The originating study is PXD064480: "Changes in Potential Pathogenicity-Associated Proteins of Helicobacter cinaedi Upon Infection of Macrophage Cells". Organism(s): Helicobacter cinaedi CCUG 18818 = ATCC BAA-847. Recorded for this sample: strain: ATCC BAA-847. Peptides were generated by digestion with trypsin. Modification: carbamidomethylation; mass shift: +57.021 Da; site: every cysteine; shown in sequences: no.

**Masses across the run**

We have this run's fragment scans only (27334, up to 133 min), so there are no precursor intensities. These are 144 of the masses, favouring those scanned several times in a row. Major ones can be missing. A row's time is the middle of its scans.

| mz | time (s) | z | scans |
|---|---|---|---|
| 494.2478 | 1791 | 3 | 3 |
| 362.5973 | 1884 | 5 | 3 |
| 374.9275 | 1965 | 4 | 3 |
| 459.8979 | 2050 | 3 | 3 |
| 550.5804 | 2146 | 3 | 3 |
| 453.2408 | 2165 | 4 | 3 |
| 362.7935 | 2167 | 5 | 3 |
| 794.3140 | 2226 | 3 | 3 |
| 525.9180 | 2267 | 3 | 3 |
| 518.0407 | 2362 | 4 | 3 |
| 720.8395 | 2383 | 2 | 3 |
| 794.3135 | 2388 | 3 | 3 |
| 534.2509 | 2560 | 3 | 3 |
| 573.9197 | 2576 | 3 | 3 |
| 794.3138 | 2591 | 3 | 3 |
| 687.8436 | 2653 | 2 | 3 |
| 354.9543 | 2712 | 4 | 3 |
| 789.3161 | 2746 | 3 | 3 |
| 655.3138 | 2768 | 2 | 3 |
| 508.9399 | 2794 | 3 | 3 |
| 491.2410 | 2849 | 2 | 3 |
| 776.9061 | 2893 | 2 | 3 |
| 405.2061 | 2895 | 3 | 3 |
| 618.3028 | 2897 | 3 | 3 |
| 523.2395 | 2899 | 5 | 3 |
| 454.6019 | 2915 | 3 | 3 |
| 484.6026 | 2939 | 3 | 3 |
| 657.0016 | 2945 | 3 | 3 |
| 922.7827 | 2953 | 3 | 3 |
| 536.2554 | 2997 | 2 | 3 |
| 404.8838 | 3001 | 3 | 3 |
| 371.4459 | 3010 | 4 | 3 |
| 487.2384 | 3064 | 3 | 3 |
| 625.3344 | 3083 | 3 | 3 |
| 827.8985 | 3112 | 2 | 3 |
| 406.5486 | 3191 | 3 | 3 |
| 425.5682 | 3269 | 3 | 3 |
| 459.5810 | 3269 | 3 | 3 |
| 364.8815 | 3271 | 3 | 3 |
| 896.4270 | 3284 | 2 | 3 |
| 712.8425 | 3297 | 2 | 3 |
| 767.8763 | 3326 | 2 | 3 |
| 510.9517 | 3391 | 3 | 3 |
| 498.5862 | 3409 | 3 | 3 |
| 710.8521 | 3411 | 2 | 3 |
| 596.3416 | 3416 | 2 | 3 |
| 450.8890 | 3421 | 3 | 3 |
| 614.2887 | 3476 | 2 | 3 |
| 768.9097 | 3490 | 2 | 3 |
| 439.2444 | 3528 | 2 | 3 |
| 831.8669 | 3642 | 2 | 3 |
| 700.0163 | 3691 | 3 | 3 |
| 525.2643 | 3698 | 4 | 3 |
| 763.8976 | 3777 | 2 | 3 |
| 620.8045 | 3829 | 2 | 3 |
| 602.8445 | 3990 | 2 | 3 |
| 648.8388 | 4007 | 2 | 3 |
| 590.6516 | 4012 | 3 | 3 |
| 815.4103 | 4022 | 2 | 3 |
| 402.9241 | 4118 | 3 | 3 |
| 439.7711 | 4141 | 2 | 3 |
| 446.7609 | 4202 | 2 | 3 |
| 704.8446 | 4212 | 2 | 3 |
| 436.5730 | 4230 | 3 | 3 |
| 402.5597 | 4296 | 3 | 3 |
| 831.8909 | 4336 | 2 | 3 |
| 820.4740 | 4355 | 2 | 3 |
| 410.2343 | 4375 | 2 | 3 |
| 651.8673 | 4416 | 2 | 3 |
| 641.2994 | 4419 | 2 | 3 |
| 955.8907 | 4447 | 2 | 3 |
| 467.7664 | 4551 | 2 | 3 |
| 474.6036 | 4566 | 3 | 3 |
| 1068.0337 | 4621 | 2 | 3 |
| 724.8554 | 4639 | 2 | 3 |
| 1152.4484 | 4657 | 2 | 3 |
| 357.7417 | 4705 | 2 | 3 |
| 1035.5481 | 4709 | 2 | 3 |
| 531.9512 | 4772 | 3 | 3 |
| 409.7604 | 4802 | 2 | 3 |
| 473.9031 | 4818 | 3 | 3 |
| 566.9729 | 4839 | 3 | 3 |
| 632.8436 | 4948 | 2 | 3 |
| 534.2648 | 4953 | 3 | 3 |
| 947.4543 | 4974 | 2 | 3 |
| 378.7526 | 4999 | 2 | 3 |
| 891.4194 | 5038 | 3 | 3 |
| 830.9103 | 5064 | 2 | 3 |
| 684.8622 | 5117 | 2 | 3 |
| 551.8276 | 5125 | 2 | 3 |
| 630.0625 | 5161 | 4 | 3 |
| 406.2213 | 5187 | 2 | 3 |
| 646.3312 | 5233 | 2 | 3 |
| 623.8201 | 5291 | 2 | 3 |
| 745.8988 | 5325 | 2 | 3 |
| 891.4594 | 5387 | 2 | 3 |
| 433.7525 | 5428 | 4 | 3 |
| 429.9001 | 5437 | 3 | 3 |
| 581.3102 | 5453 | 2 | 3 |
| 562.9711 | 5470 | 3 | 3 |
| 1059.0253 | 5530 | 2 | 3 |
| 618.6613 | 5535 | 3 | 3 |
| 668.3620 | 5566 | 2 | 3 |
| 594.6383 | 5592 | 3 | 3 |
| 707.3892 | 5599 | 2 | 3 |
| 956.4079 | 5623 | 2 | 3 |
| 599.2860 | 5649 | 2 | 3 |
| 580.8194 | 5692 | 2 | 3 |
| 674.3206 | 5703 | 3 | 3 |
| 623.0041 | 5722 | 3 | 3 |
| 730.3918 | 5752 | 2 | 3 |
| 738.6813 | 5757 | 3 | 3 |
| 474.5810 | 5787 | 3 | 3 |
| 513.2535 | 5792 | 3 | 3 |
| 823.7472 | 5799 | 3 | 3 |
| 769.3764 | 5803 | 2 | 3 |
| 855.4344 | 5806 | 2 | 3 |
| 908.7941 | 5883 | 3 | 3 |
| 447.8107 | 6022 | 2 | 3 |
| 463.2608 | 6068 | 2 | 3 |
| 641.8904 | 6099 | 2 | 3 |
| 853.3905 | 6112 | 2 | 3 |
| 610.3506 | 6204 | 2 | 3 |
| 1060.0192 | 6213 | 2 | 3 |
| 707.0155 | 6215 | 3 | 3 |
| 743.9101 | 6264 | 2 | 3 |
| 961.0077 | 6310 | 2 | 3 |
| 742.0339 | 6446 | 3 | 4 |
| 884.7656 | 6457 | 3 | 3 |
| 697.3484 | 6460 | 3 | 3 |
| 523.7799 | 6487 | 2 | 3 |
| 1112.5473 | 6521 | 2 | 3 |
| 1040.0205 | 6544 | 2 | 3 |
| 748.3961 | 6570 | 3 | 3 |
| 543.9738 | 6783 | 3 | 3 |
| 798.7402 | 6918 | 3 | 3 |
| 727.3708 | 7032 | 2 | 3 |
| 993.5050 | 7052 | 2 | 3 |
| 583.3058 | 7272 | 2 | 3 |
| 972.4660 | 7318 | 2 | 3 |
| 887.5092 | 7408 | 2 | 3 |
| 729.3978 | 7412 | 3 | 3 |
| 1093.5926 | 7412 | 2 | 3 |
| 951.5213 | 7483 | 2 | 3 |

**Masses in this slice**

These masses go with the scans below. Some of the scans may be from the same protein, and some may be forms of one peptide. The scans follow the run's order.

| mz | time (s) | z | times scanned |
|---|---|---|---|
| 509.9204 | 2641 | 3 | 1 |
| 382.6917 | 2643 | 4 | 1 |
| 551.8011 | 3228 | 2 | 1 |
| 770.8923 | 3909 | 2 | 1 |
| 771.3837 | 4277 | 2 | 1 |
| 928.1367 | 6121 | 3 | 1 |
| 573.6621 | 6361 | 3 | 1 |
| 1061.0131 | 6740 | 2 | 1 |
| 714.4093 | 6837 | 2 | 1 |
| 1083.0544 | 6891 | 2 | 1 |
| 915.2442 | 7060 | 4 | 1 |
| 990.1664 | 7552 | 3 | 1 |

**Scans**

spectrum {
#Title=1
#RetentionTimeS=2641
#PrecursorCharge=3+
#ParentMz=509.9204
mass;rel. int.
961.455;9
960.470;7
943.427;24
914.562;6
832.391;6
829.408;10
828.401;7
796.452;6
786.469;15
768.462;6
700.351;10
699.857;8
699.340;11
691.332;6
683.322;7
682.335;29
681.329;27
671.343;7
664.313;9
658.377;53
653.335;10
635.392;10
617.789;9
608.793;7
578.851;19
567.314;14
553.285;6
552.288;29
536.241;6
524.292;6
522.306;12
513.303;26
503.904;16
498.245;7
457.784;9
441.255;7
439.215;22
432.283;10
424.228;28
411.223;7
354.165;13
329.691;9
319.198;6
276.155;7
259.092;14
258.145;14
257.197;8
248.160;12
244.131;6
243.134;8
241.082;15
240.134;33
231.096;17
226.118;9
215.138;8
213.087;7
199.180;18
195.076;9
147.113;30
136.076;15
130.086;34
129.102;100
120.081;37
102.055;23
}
Top candidate: EGVRQEFDKYEK
Probability correct: 99%
Ions assigned:
  147.113 y1
  276.155 y2
  439.215 y3
  567.314 y4
  682.335 y5
  829.408 y6
  671.343 y10 2+
  699.857 y11 2+
  699.340 b6
  691.332 b11 2+
  129.102 y1-H2O
  130.086 y1-NH3
  424.228 b4-H2O
  552.288 b5-H2O
  681.329 b6-H2O
  828.401 b7-H2O
  943.427 b8-H2O
  617.789 b10-H2O 2+
  102.055 a1
  258.145 a3
  244.131 int. DK
  441.255 int. GVRQ
  120.081 imm. F
  136.076 imm. Y
Likely co-fragmented peptide: EELIEKKPELATK (3+, m/z 509.96): y2 248.160, b2 259.092, y3 319.198, y4 432.283, y6 658.377, y7 786.469, y8 914.562

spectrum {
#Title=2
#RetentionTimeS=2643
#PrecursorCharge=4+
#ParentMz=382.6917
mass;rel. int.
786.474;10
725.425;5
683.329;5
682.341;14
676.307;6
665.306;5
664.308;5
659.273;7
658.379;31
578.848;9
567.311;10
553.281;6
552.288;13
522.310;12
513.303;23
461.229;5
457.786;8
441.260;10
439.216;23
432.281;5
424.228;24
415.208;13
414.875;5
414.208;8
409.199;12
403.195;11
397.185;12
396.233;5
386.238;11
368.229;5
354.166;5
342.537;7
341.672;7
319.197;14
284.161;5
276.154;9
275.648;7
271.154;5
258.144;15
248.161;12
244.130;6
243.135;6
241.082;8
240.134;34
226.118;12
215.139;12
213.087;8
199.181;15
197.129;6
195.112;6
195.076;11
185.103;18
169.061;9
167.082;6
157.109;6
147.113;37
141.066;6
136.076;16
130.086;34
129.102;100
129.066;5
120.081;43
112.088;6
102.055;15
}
Same neutral mass as scan 1, in a different charge state and at about the same time. The peaks in common include that scan's y1, y2, y3, y4 and y5.
Top candidate: EGVRQEFDKYEK
Probability correct: 99%
Ions assigned:
  147.113 y1
  276.154 y2
  439.216 y3
  567.311 y4
  284.161 y4 2+
  682.341 y5
  341.672 y5 2+
  415.208 y6 2+
  414.875 y9 3+
  129.102 y1-H2O
  130.086 y1-NH3
  275.648 y4-NH3 2+
  665.306 y5-NH3
  169.061 b2-H2O
  424.228 b4-H2O
  552.288 b5-H2O
  553.281 b5-NH3
  102.055 a1
  258.144 a3
  414.208 int. RQE
  112.088 imm. R-NH3
  120.081 imm. F
  136.076 imm. Y
Likely co-fragmented peptide: EELIEKKPELATK (4+, m/z 382.72): y2 248.161, y3 319.197, y4 432.281, y6 658.379, y7 786.474

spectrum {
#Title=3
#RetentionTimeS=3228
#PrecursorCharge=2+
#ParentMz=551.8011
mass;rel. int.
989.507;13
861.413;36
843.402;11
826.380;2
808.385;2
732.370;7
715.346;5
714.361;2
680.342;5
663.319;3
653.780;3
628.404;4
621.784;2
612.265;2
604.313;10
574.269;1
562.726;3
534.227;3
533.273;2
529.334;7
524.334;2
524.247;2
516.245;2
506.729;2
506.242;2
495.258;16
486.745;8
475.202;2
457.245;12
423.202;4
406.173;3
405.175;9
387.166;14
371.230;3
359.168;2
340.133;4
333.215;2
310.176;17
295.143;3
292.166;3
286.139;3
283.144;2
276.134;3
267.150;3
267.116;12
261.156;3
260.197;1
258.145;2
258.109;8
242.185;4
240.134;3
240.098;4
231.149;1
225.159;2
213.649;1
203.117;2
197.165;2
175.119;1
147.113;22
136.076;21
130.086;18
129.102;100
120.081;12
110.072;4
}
Top candidate: IKEQFFYK
Probability correct: 99%
Ions assigned:
  147.113 y1
  310.176 y2
  457.245 y3
  604.313 y4
  732.370 y5
  861.413 y6
  989.507 y7
  495.258 y7 2+
  242.185 b2
  371.230 b3
  129.102 y1-H2O
  130.086 y1-NH3
  292.166 y2-H2O
  715.346 y5-NH3
  843.402 y6-H2O
  486.745 y7-NH3 2+
  225.159 b2-NH3
  240.098 int. EQ-H2O
  240.134 int. KE-H2O
  258.109 int. EQ
  258.145 int. KE
  267.150 int. FF-CO
  276.134 int. QF
  295.143 int. FF
  387.166 int. EQF-H2O
  405.175 int. EQF
  423.202 int. QFF
  533.273 int. KEQF
  120.081 imm. F
  136.076 imm. Y

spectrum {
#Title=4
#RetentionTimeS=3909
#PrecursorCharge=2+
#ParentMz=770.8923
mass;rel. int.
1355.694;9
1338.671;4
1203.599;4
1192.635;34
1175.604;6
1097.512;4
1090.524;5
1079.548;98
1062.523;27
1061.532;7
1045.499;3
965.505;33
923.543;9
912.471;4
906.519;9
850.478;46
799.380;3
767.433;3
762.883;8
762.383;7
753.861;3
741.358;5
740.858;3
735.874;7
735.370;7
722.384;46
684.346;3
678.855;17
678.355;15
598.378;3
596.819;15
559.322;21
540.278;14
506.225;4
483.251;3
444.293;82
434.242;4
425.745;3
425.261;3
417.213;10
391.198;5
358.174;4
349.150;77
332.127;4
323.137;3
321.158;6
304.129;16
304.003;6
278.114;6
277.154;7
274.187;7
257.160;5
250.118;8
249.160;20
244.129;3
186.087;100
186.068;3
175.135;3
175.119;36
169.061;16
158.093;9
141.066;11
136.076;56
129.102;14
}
Top candidate: ANYINDKYDGLVR
Probability correct: 99%
Ions assigned:
  175.119 y1
  274.187 y2
  444.293 y4
  559.322 y5
  722.384 y6
  850.478 y7
  425.745 y7 2+
  965.505 y8
  1079.548 y9
  540.278 y9 2+
  1192.635 y10
  596.819 y10 2+
  1355.694 y11
  678.355 y11 2+
  735.370 y12 2+
  186.087 b2
  349.150 b3
  257.160 y2-NH3
  1061.532 y9-H2O
  1062.523 y9-NH3
  1175.604 y10-NH3
  1338.671 y11-NH3
  169.061 b2-NH3
  332.127 b3-NH3
  158.093 a2
  321.158 a3
  762.383 p-NH3 2+
  244.129 int. DK
  249.160 int. YI-CO
  250.118 int. NY-CO
  277.154 int. YI
  278.114 int. NY
  358.174 int. NDK
  391.198 int. NYI
  506.225 int. YIND
  136.076 imm. Y
  678.855 y11 2+ iso1
  735.874 y12 2+ iso1
  762.883 p-NH3 2+ iso1

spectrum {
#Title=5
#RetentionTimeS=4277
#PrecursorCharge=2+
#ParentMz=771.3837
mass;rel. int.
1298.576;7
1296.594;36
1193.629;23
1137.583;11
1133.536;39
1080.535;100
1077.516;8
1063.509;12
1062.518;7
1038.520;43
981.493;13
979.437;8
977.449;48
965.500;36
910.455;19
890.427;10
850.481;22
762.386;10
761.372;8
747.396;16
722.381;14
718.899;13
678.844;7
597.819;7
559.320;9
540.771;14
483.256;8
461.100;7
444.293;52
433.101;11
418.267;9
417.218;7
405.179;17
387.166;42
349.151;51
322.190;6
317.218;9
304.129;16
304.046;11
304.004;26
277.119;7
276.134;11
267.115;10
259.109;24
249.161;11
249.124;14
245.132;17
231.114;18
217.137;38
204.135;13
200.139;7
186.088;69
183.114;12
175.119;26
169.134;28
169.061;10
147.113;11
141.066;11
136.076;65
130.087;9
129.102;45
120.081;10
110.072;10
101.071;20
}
Compared with scan 4, this peptide measures about 0.98 Da heavier. The peaks in common include scan 4's b2, b3, y1, y4, y5, y6, y7 and y8. Shifted by that mass, divided by the ion's charge: that scan's y9 to 1080.535, y9 2+ to 540.771, y11 2+ to 678.844.
Top candidate: ANYIN(deam)DKYDGLVR
Probability correct: 99%
Ions assigned:
  175.119 y1
  444.293 y4
  559.320 y5
  722.381 y6
  850.481 y7
  965.500 y8
  483.256 y8 2+
  1080.535 y9
  540.771 y9 2+
  678.844 y11 2+
  186.088 b2
  349.151 b3
  1062.518 y9-H2O
  1063.509 y9-NH3
  169.061 b2-NH3
  762.386 p-H2O 2+
  136.076 imm. Y

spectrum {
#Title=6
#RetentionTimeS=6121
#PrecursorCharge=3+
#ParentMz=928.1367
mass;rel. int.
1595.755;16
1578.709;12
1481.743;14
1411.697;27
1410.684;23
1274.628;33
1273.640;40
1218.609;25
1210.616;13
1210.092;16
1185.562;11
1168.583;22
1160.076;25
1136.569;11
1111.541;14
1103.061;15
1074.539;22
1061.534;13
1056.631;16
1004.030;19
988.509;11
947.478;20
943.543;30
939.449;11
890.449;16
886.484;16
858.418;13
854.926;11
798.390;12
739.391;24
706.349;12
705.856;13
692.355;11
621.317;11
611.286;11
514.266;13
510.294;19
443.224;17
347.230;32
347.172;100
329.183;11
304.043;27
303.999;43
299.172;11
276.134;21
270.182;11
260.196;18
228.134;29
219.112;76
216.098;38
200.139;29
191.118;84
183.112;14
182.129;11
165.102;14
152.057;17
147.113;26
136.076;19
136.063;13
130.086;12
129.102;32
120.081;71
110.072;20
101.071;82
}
Top candidate: not identified

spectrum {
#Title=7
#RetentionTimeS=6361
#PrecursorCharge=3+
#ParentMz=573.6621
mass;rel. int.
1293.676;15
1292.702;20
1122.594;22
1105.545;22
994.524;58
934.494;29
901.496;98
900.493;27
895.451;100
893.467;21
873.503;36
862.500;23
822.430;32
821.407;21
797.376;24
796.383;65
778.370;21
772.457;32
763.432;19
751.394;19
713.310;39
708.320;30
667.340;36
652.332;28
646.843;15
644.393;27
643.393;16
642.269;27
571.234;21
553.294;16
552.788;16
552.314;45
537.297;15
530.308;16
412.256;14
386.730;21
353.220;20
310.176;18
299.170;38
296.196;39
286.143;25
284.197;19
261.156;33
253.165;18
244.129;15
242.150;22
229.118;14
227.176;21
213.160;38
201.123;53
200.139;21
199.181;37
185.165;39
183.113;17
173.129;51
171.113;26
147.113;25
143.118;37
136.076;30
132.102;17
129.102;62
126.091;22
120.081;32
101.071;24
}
Top candidate: LSLLGLQVVEDGGKYK
Probability correct: 99%
Ions assigned:
  147.113 y1
  310.176 y2
  552.314 y5
  667.340 y6
  796.383 y7
  895.451 y8
  994.524 y9
  646.843 y12 2+
  201.123 b2
  129.102 y1-H2O
  778.370 y7-H2O
  1105.545 y10-NH3
  552.788 y10-H2O 2+
  183.113 b2-H2O
  296.196 b3-H2O
  173.129 a2
  284.197 int. LLG
  299.170 int. GLQ
  412.256 int. LGLQ
  101.071 imm. Q
  136.076 imm. Y
  553.294 y10-H2O 2+ iso1

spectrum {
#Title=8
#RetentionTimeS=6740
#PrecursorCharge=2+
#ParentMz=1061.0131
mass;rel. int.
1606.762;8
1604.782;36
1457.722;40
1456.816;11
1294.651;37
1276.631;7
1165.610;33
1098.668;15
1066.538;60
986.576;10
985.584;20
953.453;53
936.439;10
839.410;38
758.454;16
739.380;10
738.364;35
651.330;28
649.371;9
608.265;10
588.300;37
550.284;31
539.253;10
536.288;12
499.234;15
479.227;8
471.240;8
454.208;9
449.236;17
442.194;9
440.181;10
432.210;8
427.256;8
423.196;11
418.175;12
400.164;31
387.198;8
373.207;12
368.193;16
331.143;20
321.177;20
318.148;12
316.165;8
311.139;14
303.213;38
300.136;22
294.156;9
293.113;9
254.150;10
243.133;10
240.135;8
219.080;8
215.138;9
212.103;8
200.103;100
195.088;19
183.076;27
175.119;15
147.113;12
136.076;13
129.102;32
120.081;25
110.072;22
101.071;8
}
Top candidate: AQMSVFYEVLNTSTTQSSK
Probability correct: 99%
Ions assigned:
  147.113 y1
  321.177 y3
  449.236 y4
  550.284 y5
  651.330 y6
  738.364 y7
  839.410 y8
  953.453 y9
  1066.538 y10
  1165.610 y11
  1294.651 y12
  1457.722 y13
  1604.782 y14
  200.103 b2
  331.143 b3
  418.175 b4
  129.102 y1-H2O
  432.210 y4-NH3
  1276.631 y12-H2O
  183.076 b2-NH3
  400.164 b4-H2O
  499.234 b5-H2O
  219.080 int. MS
  293.113 int. YE
  300.136 int. MSV-H2O
  311.139 int. FY
  318.148 int. MSV
  440.181 int. FYE
  539.253 int. VFYE
  101.071 imm. Q
  120.081 imm. F
  136.076 imm. Y
Likely co-fragmented peptide: HGVELIATVGEFDPNLHECLMQVPSQEK (3+, m/z 1059.85): b2 195.088, b3 294.156, b4 423.196, y5 588.300, b6 649.371

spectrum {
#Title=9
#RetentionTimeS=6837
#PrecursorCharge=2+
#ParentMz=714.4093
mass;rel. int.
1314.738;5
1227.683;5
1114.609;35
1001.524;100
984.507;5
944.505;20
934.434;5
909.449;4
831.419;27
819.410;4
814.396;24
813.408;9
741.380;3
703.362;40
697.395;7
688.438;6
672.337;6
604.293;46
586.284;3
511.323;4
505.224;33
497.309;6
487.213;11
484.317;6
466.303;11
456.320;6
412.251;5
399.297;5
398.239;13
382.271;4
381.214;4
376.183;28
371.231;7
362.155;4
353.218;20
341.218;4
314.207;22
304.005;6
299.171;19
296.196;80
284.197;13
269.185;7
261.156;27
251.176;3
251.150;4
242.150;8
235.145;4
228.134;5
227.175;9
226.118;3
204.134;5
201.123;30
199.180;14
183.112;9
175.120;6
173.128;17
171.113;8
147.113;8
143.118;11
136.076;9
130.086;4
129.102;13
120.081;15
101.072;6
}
Relative to scan 7, the neutral mass is about 291.16 Da lighter. The peaks in common include that scan's b2 and y1. Shifted by that mass: that scan's y5 to 261.156 (y3 here), y6 to 376.183 (y4 here), y7 to 505.224 (y5 here), y8 to 604.293 (y6 here), y9 to 703.362 (y7 here).
Top candidate: LSLLGLQVVEDGGK
Probability correct: 99%
Ions assigned:
  147.113 y1
  204.134 y2
  261.156 y3
  376.183 y4
  505.224 y5
  604.293 y6
  703.362 y7
  831.419 y8
  944.505 y9
  1001.524 y10
  1114.609 y11
  1227.683 y12
  201.123 b2
  314.207 b3
  484.317 b5
  129.102 y1-H2O
  130.086 y1-NH3
  487.213 y5-H2O
  586.284 y6-H2O
  813.408 y8-H2O
  814.396 y8-NH3
  984.507 y10-NH3
  183.112 b2-H2O
  296.196 b3-H2O
  466.303 b5-H2O
  173.128 a2
  456.320 a5
  143.118 int. LG-CO
  171.113 int. LG
  199.180 int. LL-CO
  227.175 int. LL
  228.134 int. QV
  242.150 int. LQ
  284.197 int. LLG
  299.171 int. GLQ
  341.218 int. LQV
  371.231 int. SLLG
  398.239 int. GLQV
  101.072 imm. Q

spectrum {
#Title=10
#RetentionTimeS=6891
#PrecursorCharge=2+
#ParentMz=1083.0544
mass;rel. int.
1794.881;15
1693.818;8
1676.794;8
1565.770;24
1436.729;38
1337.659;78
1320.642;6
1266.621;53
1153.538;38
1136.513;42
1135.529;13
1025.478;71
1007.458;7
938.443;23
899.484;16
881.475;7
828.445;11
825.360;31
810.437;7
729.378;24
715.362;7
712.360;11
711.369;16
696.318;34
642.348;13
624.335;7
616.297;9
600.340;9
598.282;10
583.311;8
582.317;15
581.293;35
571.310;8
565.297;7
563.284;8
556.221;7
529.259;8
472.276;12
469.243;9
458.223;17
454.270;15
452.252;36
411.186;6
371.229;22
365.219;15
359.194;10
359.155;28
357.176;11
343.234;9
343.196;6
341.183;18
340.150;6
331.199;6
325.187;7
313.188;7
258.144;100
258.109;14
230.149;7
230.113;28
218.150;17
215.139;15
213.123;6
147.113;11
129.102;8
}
Top candidate: SGIITQEVALQSLEDESFAK
Probability correct: 99%
Ions assigned:
  147.113 y1
  218.150 y2
  365.219 y3
  452.252 y4
  581.293 y5
  696.318 y6
  825.360 y7
  938.443 y8
  1025.478 y9
  1153.538 y10
  1266.621 y11
  1337.659 y12
  1436.729 y13
  1565.770 y14
  1693.818 y15
  1794.881 y16
  258.144 b3
  371.229 b4
  472.276 b5
  600.340 b6
  729.378 b7
  828.445 b8
  899.484 b9
  129.102 y1-H2O
  563.284 y5-H2O
  1135.529 y10-H2O
  1136.513 y10-NH3
  1320.642 y12-NH3
  1676.794 y15-NH3
  454.270 b5-H2O
  583.311 b6-NH3
  711.369 b7-H2O
  810.437 b8-H2O
  881.475 b9-H2O
  230.149 a3
  343.234 a4
  215.139 int. IT
  230.113 int. TQ
  258.109 int. QE
  313.188 int. ALQ
  325.187 int. ITQ-H2O
  343.196 int. ITQ
  357.176 int. QEV
  359.155 int. TQE
  458.223 int. TQEV

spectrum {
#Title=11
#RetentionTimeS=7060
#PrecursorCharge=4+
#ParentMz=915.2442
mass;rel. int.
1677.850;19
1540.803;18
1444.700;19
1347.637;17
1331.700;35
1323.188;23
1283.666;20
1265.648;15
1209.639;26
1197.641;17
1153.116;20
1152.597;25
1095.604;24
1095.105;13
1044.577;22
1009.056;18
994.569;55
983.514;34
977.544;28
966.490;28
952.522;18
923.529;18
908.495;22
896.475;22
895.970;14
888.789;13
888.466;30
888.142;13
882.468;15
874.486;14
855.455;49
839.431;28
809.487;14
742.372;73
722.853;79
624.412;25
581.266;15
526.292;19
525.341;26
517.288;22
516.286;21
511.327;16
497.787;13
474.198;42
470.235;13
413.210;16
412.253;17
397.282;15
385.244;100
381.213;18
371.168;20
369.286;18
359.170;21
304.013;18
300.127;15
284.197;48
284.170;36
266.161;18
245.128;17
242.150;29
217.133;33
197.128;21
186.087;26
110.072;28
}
Top candidate: IGLLQVNANAPFNDTAIILHNTQTLQISELEHK at M+2
Probability correct: 99%
Ions assigned:
  284.170 y2
  413.210 y3
  526.292 y4
  742.372 y6
  855.455 y7
  983.514 y8
  1197.641 y10
  1540.803 y13
  1677.850 y14
  839.431 y14 2+
  895.970 y15 2+
  952.522 y16 2+
  1009.056 y17 2+
  1044.577 y18 2+
  1095.105 y19 2+
  1152.597 y20 2+
  1209.639 y21 2+
  1331.700 y23 2+
  888.142 y23 3+
  284.197 b3
  397.282 b4
  525.341 b5
  624.412 b6
  809.487 b8
  923.529 b9
  994.569 b10
  266.161 y2-H2O
  966.490 y8-NH3
  1323.188 y23-NH3 2+
  977.544 b10-NH3
  369.286 a4
  186.087 int. NA
  217.133 int. PF-CO
  242.150 int. LQ
  245.128 int. PF
  300.127 int. NAN
  359.170 int. PFN
  371.168 int. NANA
  412.253 int. GLLQ
  474.198 int. PFND
  110.072 imm. H
  896.475 y15 2+ iso1
  1095.604 y19 2+ iso1

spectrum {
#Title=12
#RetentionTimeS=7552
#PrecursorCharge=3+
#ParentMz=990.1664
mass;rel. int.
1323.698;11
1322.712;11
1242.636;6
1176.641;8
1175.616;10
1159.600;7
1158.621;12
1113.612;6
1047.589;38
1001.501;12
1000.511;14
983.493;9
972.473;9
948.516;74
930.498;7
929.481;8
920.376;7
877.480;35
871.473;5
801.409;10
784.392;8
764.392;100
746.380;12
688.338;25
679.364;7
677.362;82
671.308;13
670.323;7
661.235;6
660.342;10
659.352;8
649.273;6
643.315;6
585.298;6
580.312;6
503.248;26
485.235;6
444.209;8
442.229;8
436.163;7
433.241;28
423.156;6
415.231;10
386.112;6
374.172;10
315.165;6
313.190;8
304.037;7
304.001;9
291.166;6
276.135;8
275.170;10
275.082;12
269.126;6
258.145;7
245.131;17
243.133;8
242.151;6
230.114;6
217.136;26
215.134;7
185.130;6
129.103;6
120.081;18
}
Top candidate: MLESNLLQALEQNCFQVAISPFGTQK at M+2
Probability correct: 98%
Ions assigned:
  275.170 y2
  433.241 y4
  580.312 y5
  677.362 y6
  764.392 y7
  877.480 y8
  948.516 y9
  1047.589 y10
  1322.712 y12
  245.131 b2
  374.172 b3
  688.338 b6
  801.409 b7
  929.481 b8
  1000.511 b9
  1113.612 b10
  1242.636 b11
  129.103 y1-H2O
  258.145 y2-NH3
  415.231 y4-H2O
  659.352 y6-H2O
  660.342 y6-NH3
  746.380 y7-H2O
  930.498 y9-H2O
  1158.621 y11-NH3
  670.323 b6-H2O
  671.308 b6-NH3
  784.392 b7-NH3
  217.136 a2
  983.493 p-H2O 3+
  185.130 int. AL
  230.114 int. TQ
  242.151 int. LQ
  243.133 int. LE
  275.082 int. NC
  276.135 int. FQ
  313.190 int. LQA
  315.165 int. SNL
  436.163 int. CFQ
  442.229 int. QALE
  444.209 int. LESN
  485.235 int. LEQN
  120.081 imm. F

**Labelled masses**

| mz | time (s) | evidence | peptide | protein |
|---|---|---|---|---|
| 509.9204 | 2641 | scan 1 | EGVRQEFDKYEK | MORN repeat protein (A0AAI8MLD4) |
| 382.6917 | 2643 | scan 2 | EGVRQEFDKYEK | MORN repeat protein (A0AAI8MLD4) |
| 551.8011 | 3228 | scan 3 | IKEQFFYK | MORN repeat protein (A0AAI8MLD4) |
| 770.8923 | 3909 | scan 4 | ANYINDKYDGLVR | MORN repeat protein (A0AAI8MLD4) |
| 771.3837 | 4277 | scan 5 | ANYIN(deam)DKYDGLVR | MORN repeat protein (A0AAI8MLD4) |
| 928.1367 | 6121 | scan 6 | unassigned | - |
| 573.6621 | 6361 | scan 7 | LSLLGLQVVEDGGKYK | Uncharacterized protein (A0AAI8MPW0) |
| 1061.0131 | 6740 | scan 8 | AQMSVFYEVLNTSTTQSSK | Uncharacterized protein (A0AAI8MPW0) |
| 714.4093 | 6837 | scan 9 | LSLLGLQVVEDGGK | Uncharacterized protein (A0AAI8MPW0) |
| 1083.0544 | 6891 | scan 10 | SGIITQEVALQSLEDESFAK | Uncharacterized protein (A0AAI8MPW0) |
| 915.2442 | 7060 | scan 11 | IGLLQVNANAPFNDTAIILHNTQTLQISELEHK at M+2 | Uncharacterized protein (A0AAI8MPW0) |
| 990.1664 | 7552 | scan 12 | MLESNLLQALEQNCFQVAISPFGTQK at M+2 | Uncharacterized protein (A0AAI8MPW0) |

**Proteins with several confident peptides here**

- Scans 1, 2, 3, 4 and 5: 3 peptides of MORN repeat protein (HCBAA847_0424, A0AAI8MLD4). These scans cover residues 75-87, 143-150 and 155-166 of its 202 residues.
- Scans 7, 8, 9, 10, 11 and 12: 6 peptides of Uncharacterized protein (HCBAA847_2358, A0AAI8MPW0). These scans cover residues 57-89, 98-123 and 130-184 of its 201 residues.